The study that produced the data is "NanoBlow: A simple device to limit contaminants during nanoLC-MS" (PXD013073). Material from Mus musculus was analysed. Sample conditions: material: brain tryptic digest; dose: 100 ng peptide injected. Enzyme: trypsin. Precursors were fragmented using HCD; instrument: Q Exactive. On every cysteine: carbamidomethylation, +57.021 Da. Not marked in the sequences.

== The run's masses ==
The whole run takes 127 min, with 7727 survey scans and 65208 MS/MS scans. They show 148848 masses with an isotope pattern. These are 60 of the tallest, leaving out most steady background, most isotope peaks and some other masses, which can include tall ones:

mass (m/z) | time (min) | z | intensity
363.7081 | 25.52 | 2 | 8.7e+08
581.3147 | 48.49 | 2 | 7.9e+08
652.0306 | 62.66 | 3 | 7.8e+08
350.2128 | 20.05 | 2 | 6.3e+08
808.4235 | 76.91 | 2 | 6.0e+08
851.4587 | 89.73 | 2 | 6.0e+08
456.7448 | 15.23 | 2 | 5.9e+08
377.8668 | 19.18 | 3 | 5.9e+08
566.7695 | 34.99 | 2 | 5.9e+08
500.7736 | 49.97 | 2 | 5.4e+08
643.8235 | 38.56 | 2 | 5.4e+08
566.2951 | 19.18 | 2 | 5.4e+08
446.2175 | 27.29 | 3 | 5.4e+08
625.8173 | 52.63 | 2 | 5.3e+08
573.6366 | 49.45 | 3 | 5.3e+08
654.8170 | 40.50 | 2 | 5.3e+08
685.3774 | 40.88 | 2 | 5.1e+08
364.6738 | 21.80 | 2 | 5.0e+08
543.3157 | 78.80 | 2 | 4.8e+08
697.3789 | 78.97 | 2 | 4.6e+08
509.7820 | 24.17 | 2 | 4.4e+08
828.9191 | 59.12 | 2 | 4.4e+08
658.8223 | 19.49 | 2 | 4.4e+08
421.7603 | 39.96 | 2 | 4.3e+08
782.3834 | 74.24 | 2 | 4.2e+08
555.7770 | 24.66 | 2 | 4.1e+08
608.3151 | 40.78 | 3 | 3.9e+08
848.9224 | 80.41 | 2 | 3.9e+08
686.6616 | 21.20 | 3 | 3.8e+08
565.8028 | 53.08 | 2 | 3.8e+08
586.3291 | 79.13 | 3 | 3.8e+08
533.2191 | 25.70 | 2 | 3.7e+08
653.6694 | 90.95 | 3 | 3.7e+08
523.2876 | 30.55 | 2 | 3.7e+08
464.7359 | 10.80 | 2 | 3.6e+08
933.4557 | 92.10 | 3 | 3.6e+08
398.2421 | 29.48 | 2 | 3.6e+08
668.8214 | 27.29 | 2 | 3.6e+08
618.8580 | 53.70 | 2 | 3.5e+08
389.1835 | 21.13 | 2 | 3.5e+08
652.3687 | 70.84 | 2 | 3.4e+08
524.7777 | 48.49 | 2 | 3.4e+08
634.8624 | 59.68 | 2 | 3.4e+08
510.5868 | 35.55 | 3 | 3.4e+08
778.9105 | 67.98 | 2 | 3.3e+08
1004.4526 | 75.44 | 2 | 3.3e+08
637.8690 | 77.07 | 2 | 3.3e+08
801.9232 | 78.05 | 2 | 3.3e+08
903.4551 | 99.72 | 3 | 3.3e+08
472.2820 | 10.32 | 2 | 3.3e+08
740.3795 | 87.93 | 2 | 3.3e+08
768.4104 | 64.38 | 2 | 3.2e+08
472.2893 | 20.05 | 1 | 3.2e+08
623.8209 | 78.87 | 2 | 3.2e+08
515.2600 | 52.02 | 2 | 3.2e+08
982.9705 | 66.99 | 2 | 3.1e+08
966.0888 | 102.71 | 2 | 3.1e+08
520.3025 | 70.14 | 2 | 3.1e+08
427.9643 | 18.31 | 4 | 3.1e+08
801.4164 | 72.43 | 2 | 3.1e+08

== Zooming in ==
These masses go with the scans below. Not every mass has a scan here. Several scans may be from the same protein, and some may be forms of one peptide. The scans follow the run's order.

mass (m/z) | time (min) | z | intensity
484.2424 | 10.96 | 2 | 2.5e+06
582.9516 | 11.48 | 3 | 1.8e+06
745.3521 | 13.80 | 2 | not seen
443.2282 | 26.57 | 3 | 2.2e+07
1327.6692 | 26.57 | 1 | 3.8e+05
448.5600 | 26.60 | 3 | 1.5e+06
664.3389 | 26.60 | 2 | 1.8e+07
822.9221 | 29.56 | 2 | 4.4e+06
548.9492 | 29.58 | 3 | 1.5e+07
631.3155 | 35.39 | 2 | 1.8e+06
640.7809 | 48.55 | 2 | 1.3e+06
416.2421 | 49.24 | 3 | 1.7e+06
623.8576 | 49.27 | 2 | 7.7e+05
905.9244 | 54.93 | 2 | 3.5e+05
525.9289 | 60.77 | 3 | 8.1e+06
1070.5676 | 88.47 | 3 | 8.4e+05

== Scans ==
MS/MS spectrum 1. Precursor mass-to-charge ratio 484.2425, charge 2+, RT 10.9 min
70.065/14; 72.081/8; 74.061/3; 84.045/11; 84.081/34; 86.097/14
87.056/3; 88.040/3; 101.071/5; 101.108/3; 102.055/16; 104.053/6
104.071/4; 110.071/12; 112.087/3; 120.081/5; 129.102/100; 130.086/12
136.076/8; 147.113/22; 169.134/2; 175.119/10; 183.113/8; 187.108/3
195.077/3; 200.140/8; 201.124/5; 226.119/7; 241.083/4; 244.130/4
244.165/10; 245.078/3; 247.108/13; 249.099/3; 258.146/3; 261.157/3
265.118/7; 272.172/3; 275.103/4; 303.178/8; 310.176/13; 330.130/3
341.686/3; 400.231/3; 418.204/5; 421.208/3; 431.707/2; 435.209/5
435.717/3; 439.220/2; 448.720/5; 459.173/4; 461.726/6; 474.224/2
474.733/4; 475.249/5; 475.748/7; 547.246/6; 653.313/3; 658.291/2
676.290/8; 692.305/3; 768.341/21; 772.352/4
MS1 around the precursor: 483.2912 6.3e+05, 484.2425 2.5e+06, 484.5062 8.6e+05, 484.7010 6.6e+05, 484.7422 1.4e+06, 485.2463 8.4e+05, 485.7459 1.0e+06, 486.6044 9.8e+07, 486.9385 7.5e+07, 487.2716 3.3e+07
Labelled peaks: y1 +K (147.113) | y2 +Y (310.176) | y3 +E (439.220) | y5 +VD (653.313) | y6 +D (768.341) | y7++ +K (448.720) | b2 +AK (200.140) | y1-H2O (129.102) | y1-NH3 (130.086) | y3-H2O (421.208) | b2-NH3 (183.113) | int. DVD (330.130) | int. DVDE (459.173) | imm. V (72.081) | imm. E-H2O (84.045) | imm. K-NH3 (84.081) | imm. D (88.040) | imm. K (101.108) | imm. E (102.055) | imm. Y (136.076)
Likeliest peptide: AKDVDEYK, probability 99%
Protein: PH and SEC7 domain-containing protein 3 (Psd3, Q2PFD7)

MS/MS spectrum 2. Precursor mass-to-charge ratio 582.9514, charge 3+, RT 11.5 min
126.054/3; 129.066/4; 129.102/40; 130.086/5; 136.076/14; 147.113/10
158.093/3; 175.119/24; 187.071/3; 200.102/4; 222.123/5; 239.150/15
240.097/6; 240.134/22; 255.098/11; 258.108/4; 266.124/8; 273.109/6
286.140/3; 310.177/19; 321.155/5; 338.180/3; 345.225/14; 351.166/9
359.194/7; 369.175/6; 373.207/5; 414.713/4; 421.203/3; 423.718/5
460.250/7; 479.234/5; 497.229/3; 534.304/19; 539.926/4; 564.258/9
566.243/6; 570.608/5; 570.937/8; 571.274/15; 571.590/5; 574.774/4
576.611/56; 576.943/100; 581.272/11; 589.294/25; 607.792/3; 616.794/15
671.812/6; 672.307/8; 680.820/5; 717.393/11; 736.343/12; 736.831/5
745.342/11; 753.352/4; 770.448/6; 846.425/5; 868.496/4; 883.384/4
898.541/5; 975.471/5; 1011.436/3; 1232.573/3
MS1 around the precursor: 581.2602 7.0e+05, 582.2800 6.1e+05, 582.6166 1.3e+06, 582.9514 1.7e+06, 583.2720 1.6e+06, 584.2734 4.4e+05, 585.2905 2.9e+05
Labelled peaks: y1 +R (175.119) | y3 +AV (345.225) | y4 +D (460.250) | y5 +E (589.294) | y6 +K (717.393) | y6++ (359.194) | y7 +E (846.425) | y7++ (423.718) | y8 +E (975.471) | y10++ +GE (581.272) | y11 +A (1232.573) | y11++ (616.794) | y12++ +Q (680.820) | y13++ +E (745.342) | y14+++ +K (539.926) | b13++ (736.831) | y1-NH3 (158.093) | y7-H2O++ (414.713) | y8-H2O++ (479.234) | y11-H2O++ (607.792) | y12-H2O++ (671.812) | y12-NH3++ (672.307) | y13-H2O++ (736.343) | b2-H2O (239.150) | b2-NH3 (240.134) | b3-NH3 (369.175) | b4-NH3 (497.229) | b7-H2O (753.352) | b8-NH3 (883.384) | b9-H2O (1011.436) | parent-H2O+++ (576.611) | parent-NH3+++ (576.943) | int. AG (129.066) | int. GE (187.071) | int. QA (200.102) | int. EQ-H2O (240.097) | int. EQ (258.108) | int. DAV (286.140)
Likeliest peptide: QKEQAGEEEKEDAVR isolated at M+1, probability 99%
Protein: Sodium channel protein type 2 subunit alpha (Scn2a, B1AWN6)

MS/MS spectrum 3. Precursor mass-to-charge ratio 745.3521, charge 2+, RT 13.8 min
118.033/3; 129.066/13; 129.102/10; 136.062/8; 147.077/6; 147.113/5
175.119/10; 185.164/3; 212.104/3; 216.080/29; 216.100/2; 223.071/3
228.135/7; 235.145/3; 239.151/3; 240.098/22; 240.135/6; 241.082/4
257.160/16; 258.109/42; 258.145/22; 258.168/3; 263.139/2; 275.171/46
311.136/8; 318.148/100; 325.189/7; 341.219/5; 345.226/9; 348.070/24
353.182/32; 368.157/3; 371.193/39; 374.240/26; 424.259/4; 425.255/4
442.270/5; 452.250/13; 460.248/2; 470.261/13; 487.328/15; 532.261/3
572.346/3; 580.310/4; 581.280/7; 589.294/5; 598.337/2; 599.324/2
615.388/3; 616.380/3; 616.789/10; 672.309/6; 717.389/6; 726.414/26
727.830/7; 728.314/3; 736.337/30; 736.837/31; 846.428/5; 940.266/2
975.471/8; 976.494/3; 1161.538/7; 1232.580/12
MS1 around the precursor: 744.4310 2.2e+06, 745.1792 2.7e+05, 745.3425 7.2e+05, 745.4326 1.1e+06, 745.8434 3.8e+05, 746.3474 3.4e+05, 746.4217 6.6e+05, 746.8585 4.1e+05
Labelled peaks: y1 +R (175.119) | y3 +AV (345.226) | y4 +D (460.248) | y5 +E (589.294) | y6 +K (717.389) | y7 +E (846.428) | y8 +E (975.471) | y10 +GE (1161.538) | y10++ (581.280) | y11 +A (1232.580) | y11++ (616.789) | b2 +EQ (258.109) | y2-NH3 (257.160) | y12-NH3++ (672.309) | b2-H2O (240.098) | b2-NH3 (241.082) | b3-H2O (311.136) | b4-H2O (368.157) | parent-H2O++ (736.337) | parent-NH3++ (736.837)
Likeliest peptide: EQAGEEEKEDAVR, probability 90%
Protein: Sodium channel protein type 2 subunit alpha (Scn2a, B1AWN6)

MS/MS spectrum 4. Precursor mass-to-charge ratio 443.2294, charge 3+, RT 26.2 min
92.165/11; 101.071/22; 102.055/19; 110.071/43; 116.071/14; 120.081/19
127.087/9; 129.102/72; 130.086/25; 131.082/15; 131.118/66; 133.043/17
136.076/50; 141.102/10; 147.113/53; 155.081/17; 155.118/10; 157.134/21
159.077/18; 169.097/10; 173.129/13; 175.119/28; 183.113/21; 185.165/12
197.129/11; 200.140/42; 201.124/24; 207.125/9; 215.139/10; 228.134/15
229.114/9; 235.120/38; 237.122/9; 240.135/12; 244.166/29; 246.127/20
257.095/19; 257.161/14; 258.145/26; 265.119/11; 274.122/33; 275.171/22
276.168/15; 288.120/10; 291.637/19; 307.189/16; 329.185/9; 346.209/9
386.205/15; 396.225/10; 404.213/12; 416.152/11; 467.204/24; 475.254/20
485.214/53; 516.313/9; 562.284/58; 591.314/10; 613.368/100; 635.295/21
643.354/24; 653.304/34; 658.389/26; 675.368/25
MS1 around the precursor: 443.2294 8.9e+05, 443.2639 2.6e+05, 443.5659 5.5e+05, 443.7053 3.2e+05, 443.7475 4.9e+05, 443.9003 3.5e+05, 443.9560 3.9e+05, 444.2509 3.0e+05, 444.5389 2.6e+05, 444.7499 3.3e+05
Labelled peaks: y1 +K (147.113) | y2 +Q (275.171) | y3 +E (404.213) | y4 +A (475.254) | y5 +S (562.284) | y6 +L (675.368) | b2 +PH (235.120) | b4 +SY (485.214) | b5++ +P (291.637) | b6 +A (653.304) | y1-H2O (129.102) | y1-NH3 (130.086) | y2-H2O (257.161) | y2-NH3 (258.145) | y3-H2O (386.205) | y6-H2O++ (329.185) | b4-H2O (467.204) | b6-H2O (635.295) | a2 (207.125) | int. SAE (288.120) | imm. Q (101.071) | imm. E (102.055) | imm. H (110.071) | imm. Y (136.076)
Likeliest peptide: PHSYPALSAEQK, probability 99%
Protein: Fructose-bisphosphate aldolase C (Aldoc, P05063)

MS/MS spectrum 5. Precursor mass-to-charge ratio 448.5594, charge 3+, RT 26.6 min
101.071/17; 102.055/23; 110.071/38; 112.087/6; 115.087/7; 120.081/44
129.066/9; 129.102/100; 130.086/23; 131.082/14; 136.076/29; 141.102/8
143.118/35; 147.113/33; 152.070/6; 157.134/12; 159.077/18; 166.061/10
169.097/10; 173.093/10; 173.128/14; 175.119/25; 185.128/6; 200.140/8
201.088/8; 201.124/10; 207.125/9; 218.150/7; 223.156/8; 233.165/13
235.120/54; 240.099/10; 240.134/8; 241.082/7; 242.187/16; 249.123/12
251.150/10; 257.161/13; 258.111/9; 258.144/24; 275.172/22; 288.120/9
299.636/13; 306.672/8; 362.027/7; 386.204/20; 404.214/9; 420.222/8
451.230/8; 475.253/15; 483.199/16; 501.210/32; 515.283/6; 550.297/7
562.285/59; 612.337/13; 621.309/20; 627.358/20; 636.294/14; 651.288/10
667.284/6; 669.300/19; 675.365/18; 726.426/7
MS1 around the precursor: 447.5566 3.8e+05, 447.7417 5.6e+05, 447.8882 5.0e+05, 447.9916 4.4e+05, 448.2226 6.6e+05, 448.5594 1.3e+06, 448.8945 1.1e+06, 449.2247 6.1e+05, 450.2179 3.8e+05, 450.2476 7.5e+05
Labelled peaks: y1 +K (147.113) | y2 +Q (275.172) | y3 +E (404.214) | y4 +A (475.253) | y5 +S (562.285) | y6 +L (675.365) | b4 (501.210) | b5++ +P (299.636) | b6 +A (669.300) | y1-H2O (129.102) | y1-NH3 (130.086) | y2-H2O (257.161) | y2-NH3 (258.144) | y3-H2O (386.204) | b4-H2O (483.199) | b6-H2O (651.288) | int. SAE (288.120) | imm. Q (101.071) | imm. E (102.055) | imm. H (110.071) | imm. Y (136.076)
Likeliest peptide: PH[+15.9949]SYPALSAEQK, probability 25% / P[+15.9949]HSYPALSAEQK, probability 10%
Same sequence; the site is what is uncertain.
Protein: Fructose-bisphosphate aldolase C (Aldoc, P05063), if the peptide is right

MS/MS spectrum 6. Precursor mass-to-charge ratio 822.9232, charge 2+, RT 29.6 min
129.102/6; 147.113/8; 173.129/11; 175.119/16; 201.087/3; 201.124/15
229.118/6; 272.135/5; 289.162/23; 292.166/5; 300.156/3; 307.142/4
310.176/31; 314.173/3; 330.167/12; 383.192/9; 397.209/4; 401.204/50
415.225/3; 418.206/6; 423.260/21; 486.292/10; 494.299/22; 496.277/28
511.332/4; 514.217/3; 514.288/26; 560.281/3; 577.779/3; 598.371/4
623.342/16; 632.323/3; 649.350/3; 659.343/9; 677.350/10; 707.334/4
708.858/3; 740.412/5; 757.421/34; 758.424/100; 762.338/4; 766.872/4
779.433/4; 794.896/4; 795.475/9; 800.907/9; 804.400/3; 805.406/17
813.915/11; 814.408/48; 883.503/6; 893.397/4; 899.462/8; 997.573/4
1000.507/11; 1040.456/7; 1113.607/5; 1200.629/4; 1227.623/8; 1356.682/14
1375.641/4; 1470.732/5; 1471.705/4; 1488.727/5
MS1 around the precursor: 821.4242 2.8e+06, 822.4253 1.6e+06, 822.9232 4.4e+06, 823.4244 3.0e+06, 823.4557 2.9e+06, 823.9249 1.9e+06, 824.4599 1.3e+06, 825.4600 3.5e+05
Labelled peaks: y1 +R (175.119) | y2 +N (289.162) | y3 +E (418.206) | y6 +NTE (762.338) | y12 (1375.641) | y13 +L (1488.727) | b5 (598.371) | b8 +GVE (883.503) | b11 +NTE (1227.623) | b12 +E (1356.682) | b13 +N (1470.732) | y2-NH3 (272.135) | y13-NH3 (1471.705) | parent-H2O++ (813.915) | parent-NH3++ (814.408)
Likeliest peptide: RLSQIGVENTEENR, probability 99%
Protein: Fructose-bisphosphate aldolase C (Aldoc, P05063)

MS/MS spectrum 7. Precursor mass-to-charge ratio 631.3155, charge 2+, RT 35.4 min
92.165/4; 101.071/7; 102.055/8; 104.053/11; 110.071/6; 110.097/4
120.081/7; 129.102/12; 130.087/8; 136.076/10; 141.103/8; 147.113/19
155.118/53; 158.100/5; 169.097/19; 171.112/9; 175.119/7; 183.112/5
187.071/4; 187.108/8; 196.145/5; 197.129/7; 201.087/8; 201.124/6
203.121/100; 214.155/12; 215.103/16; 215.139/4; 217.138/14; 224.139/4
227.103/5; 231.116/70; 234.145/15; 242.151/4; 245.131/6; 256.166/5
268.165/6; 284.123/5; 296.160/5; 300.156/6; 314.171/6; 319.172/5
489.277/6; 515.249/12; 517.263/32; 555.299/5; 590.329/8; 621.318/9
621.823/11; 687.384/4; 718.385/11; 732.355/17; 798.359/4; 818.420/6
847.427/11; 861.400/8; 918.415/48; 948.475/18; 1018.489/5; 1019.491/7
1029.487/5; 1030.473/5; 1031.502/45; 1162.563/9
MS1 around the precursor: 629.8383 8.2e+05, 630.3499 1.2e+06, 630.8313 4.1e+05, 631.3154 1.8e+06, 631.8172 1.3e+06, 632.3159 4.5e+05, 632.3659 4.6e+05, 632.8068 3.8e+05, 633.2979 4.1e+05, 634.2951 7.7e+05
Labelled peaks: y1 +R (175.119) | y3 +SG (319.172) | y5 +GL (489.277) | y6 +T (590.329) | y7 +Q (718.385) | y8 +E (847.427) | y9 +T (948.475) | y11 +DV (1162.563) | b2 +VD (215.103) | b3 +V (314.171) | b3-H2O (296.160) | a2 (187.108) | imm. Q (101.071) | imm. E (102.055)
Likeliest peptide: VDVTEQTGLSGR, probability 90%
Protein: Thioredoxin-related transmembrane protein 1 (Tmx1, Q8VBT0)
Looks chimeric with: VMLGETNPADSK, 2+, precursor 631.31. Ions: y1 (147.113) | b2 (231.116) | y2 (234.145) | y5 (517.263) | y7 (732.355) | y8 (861.400) | y9 (918.415) | y10 (1031.502)

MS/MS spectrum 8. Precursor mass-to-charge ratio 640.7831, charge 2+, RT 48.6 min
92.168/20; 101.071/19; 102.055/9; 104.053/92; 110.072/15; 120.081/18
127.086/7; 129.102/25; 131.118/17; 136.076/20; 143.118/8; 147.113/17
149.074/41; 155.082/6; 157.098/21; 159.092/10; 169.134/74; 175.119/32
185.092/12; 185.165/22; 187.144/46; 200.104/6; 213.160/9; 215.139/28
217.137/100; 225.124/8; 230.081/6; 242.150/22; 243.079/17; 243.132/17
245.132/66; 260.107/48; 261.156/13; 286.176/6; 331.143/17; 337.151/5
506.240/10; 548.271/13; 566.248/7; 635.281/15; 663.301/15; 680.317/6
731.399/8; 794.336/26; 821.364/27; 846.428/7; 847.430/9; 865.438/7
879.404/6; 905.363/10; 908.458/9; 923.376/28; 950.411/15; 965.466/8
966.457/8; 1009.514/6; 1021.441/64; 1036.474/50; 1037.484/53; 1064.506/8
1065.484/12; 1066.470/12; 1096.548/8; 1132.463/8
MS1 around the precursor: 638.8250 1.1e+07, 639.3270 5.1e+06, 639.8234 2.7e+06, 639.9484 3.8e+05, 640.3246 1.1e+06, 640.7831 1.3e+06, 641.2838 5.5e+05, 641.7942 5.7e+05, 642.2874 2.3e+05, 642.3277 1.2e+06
Labelled peaks: y1 +R (175.119) | y4 +EMA (506.240) | y5 +E (635.281) | y6 +W (821.364) | y7 +E (950.411) | y8 +A (1021.441) | b2 +MQ (260.107) | b3 +A (331.143) | y9-NH3 (1132.463) | y9-H2O++ (566.248) | b2-NH3 (243.079) | imm. Q (101.071) | imm. E (102.055) | imm. M (104.053) | imm. W (159.092)
Likeliest peptide: MQAEWEEMAR, probability 90%
Protein: PEX5-related protein (Pex5l, Q8C437)

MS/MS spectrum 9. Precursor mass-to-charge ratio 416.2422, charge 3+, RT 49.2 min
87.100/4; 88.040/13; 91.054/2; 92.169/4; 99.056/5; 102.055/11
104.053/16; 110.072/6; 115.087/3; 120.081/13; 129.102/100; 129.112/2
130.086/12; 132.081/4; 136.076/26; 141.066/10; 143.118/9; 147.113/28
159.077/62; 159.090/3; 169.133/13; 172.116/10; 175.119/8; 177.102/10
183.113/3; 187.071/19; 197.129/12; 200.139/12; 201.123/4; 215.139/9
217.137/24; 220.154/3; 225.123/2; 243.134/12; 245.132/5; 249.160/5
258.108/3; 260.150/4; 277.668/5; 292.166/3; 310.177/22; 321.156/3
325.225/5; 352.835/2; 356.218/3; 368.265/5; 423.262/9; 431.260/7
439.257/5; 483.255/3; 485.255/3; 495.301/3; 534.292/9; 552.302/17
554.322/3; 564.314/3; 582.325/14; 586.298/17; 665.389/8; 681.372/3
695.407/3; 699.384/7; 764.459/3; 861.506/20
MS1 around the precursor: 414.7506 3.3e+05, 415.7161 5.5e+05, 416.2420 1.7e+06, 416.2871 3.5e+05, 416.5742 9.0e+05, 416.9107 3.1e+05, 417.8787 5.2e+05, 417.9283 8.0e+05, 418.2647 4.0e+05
Labelled peaks: y1 +K (147.113) | y2 +Y (310.177) | y3 +L (423.262) | y4 +E (552.302) | y5 +I (665.389) | y6 +V (764.459) | y7 +P (861.506) | y7++ (431.260) | y8++ +K (495.301) | b2 +DA (187.071) | b3 +A (258.108) | b5 +KP (483.255) | b6 +V (582.325) | b7 +I (695.407) | y1-H2O (129.102) | y1-NH3 (130.086) | y2-H2O (292.166) | y4-H2O (534.292) | b6-H2O (564.314) | a1 (88.040) | a2 (159.077) | int. PV-CO (169.133) | int. PV (197.129) | int. AK (200.139) | int. IE-CO (215.139) | int. IE-H2O (225.123) | int. IE (243.134) | int. KPV (325.225) | int. IEL (356.218) | int. PVIE (439.257) | imm. E (102.055) | imm. Y (136.076)
Likeliest peptide: DAAKPVIELYK, probability 99%
Protein: Adenylate kinase 4, mitochondrial (Ak4, Q9WUR9)

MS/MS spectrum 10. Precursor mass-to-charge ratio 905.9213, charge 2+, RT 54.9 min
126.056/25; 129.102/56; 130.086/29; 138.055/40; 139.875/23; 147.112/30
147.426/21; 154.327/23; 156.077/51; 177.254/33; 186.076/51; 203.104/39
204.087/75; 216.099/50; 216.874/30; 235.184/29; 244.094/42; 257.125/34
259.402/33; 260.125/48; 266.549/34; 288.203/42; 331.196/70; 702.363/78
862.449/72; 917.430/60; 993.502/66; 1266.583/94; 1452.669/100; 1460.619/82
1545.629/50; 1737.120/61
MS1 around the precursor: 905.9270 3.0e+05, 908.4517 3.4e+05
Labelled peaks: y1 +K (147.112) | y8 (862.449) | y9 +M (993.502) | y12 +GSE (1266.583) | y14 +DA (1452.669) | b2 +TT (203.104) | b3 +G (260.125) | y1-H2O (129.102) | y1-NH3 (130.086) | int. AGS (216.099) | int. DAG (244.094)
Likeliest peptide: TTGVDAGSEMGSTDILEK, probability 90%
Protein: PH and SEC7 domain-containing protein 3 (Psd3, Q2PFD7)

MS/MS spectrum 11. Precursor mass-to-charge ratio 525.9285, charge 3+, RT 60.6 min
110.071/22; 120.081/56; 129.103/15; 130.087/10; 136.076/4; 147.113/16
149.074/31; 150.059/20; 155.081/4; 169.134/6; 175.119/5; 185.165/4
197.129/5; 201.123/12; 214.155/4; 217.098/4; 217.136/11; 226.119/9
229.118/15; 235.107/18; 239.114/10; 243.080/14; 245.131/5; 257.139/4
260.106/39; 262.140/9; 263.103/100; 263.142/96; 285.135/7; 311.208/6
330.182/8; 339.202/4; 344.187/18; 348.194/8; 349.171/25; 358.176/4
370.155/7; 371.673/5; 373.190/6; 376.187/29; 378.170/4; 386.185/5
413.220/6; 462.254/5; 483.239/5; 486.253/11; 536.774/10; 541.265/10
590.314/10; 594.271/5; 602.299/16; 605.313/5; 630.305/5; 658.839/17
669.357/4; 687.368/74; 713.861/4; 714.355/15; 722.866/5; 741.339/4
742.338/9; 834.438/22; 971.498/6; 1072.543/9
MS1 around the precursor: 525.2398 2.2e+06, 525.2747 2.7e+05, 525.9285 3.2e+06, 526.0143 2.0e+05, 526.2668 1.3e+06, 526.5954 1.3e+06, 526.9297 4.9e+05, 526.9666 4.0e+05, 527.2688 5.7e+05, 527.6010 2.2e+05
Labelled peaks: y1 +K (147.113) | y2 +D (262.140) | y3 +S (349.171) | y4 +I (462.254) | y6 +GA (590.314) | y7 +P (687.368) | y7++ (344.187) | y8 +F (834.438) | y9 +H (971.498) | y9++ (486.253) | y10 +T (1072.543) | y10++ (536.774) | y11++ +M (602.299) | y12++ +I (658.839) | y13++ +Q (722.866) | b2 +MQ (260.106) | b3 +I (373.190) | b6 +MTH (742.338) | b6++ (371.673) | y1-H2O (129.103) | y1-NH3 (130.087) | y7-H2O (669.357) | y13-H2O++ (713.861) | y13-NH3++ (714.355) | b2-NH3 (243.080) | int. PG (155.081) | int. IS (201.123) | int. IM-CO (217.136) | int. PGA (226.119) | int. TH (239.114) | int. IM (245.131) | int. HF-CO (257.139) | int. HF (285.135) | int. PGAI (339.202) | int. MTH (370.155) | int. THF (386.185) | int. IMTH (483.239) | int. PGAISD (541.265) | imm. H (110.071) | imm. F (120.081)
Likeliest peptide: MQIMTHFPGAISDK, probability 99%
Protein: D-beta-hydroxybutyrate dehydrogenase, mitochondrial (Bdh1, Q80XN0)

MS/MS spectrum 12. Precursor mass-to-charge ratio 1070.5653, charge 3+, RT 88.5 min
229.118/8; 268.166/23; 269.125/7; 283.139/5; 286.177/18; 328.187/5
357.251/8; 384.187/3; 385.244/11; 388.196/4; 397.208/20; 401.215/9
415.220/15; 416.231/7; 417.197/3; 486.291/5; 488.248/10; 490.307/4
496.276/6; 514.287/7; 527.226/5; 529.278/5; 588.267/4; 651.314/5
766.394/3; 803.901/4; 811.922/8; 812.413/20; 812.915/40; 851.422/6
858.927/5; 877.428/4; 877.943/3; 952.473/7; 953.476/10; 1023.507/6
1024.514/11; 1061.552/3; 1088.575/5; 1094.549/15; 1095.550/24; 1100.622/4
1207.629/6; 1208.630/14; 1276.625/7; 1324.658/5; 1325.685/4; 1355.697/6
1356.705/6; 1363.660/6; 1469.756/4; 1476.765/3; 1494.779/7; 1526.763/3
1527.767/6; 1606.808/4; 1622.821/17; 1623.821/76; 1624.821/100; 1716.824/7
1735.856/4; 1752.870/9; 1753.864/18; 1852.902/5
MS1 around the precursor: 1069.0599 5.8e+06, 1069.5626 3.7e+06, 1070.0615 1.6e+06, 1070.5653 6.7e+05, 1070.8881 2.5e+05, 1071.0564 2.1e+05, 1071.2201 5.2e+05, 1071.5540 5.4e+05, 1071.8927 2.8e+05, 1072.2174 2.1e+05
Labelled peaks: y3 +PER (401.215) | y4 +S (488.248) | y5 +Y (651.314) | y7 +SL (851.422) | y8 +T (952.473) | y9 +A (1023.507) | y10 +A (1094.549) | y11 +I (1207.629) | y15 (1622.821) | y15++ (811.922) | b12 (1356.705) | b17 (1852.902) | y3-NH3 (384.187) | y8 13C (953.476) | y9 13C (1024.514) | y10 13C (1095.550) | y11 13C (1208.630) | y15 13C (1623.821) | y15 13C2 (1624.821)
Likeliest peptide: YEM[+15.9949]HPLGVKVSVVEPGNFIAATSLYSPER isolated at M+3, probability 55% / YEM[+15.9949]HPLGVKVSVVEPGN[+0.9840]FIAATSLYSPER isolated at M+2, probability 30%
A deamidated peptide is hard to tell from a heavier isotope of the unmodified one.
Protein: D-beta-hydroxybutyrate dehydrogenase, mitochondrial (Bdh1, Q80XN0)

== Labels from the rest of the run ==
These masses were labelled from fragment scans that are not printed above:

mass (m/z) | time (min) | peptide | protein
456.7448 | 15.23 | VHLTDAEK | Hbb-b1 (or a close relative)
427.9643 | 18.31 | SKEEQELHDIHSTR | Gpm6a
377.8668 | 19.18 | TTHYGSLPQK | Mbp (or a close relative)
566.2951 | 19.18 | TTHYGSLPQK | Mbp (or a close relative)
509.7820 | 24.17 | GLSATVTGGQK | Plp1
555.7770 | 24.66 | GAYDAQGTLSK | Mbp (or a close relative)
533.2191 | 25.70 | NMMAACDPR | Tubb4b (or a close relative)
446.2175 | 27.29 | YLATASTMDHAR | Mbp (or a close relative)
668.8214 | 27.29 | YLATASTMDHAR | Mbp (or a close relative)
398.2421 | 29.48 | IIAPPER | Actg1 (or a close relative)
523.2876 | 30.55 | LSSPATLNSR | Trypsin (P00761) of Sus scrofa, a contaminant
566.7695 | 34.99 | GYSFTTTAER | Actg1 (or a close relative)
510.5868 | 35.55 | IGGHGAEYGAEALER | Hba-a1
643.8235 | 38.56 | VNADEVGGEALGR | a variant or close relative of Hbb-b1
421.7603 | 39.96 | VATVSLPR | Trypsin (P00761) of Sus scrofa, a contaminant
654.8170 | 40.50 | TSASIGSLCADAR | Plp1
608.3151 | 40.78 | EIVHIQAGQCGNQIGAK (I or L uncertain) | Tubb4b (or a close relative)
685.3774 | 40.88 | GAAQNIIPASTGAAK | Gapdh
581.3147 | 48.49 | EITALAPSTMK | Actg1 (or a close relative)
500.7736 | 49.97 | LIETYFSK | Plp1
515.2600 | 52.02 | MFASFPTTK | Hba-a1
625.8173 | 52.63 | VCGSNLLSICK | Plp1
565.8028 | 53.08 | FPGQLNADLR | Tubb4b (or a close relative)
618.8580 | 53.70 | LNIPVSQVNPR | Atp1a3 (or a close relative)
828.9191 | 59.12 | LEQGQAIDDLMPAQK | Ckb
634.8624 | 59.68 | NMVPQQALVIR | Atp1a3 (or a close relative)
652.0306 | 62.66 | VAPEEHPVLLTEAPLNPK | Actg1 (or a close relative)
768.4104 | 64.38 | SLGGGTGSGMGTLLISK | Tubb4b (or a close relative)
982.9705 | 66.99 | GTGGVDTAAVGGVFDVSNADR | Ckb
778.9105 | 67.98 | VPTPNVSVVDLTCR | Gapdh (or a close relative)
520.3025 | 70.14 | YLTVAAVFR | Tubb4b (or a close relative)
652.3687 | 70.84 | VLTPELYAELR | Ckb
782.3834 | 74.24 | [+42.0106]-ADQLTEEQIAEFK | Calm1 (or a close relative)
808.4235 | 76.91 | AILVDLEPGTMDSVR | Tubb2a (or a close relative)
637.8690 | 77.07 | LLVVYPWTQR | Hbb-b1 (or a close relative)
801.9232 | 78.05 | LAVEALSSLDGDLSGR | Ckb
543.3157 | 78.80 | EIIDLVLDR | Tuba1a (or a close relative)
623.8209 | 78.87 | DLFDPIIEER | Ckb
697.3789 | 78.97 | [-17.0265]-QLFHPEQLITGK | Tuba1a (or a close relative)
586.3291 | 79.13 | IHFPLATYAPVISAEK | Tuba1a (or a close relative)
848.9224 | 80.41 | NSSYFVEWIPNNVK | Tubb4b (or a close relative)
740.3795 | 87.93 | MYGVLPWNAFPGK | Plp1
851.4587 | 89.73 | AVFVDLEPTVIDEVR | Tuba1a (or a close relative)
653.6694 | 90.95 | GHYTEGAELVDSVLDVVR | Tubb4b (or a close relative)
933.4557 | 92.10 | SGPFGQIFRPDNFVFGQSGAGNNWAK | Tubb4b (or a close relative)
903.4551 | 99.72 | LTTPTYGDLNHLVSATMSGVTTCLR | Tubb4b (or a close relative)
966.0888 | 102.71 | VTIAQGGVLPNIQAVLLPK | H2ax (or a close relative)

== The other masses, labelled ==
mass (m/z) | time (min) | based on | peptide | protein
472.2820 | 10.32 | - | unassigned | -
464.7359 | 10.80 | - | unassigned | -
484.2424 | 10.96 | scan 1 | AKDVDEYK | Psd3
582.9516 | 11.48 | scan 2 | QKEQAGEEEKEDAVR isolated at M+1 | Scn2a
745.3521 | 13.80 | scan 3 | EQAGEEEKEDAVR | Scn2a
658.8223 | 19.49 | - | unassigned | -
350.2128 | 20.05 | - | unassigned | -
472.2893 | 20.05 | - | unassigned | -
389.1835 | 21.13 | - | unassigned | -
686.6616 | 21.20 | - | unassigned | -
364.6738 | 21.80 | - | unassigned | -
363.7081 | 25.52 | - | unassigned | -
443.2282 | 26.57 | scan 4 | PHSYPALSAEQK | Aldoc
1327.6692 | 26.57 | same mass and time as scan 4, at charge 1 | PHSYPALSAEQK | Aldoc
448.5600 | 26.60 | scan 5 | PH[+15.9949]SYPALSAEQK (only a guess) | Aldoc, if the peptide is right
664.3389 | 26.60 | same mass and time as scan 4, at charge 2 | PHSYPALSAEQK | Aldoc
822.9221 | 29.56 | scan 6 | RLSQIGVENTEENR | Aldoc
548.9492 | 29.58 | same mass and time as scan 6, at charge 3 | RLSQIGVENTEENR | Aldoc
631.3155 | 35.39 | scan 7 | VDVTEQTGLSGR | Tmx1
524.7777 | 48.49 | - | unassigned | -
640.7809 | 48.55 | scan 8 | MQAEWEEMAR | Pex5l
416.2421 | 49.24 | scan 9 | DAAKPVIELYK | Ak4
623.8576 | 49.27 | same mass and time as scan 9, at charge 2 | DAAKPVIELYK | Ak4
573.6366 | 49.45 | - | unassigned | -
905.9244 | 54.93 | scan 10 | TTGVDAGSEMGSTDILEK | Psd3
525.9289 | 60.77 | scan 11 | MQIMTHFPGAISDK | Bdh1
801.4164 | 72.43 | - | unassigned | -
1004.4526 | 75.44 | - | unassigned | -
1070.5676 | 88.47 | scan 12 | YEM[+15.9949]HPLGVKVSVVEPGNFIAATSLYSPER isolated at M+3 (uncertain) | Bdh1

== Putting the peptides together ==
- Scans 1 and 10: 2 peptides of PH and SEC7 domain-containing protein 3 (Psd3, Q2PFD7). These scans cover residues 540-557 and 950-957 of its 1037 residues.
- Scans 2 and 3: 2 peptides of Sodium channel protein type 2 subunit alpha (Scn2a, B1AWN6). These scans cover residues 510-524 of its 2006 residues.
- Scans 4 and 6: 2 peptides of Fructose-bisphosphate aldolase C (Aldoc, P05063). These scans cover residues 2-13 and 43-56 of its 363 residues. Scan 5 may belong here too.
- Scans 11 and 12: 2 peptides of D-beta-hydroxybutyrate dehydrogenase, mitochondrial (Bdh1, Q80XN0). These scans cover residues 224-252 and 326-339 of its 343 residues.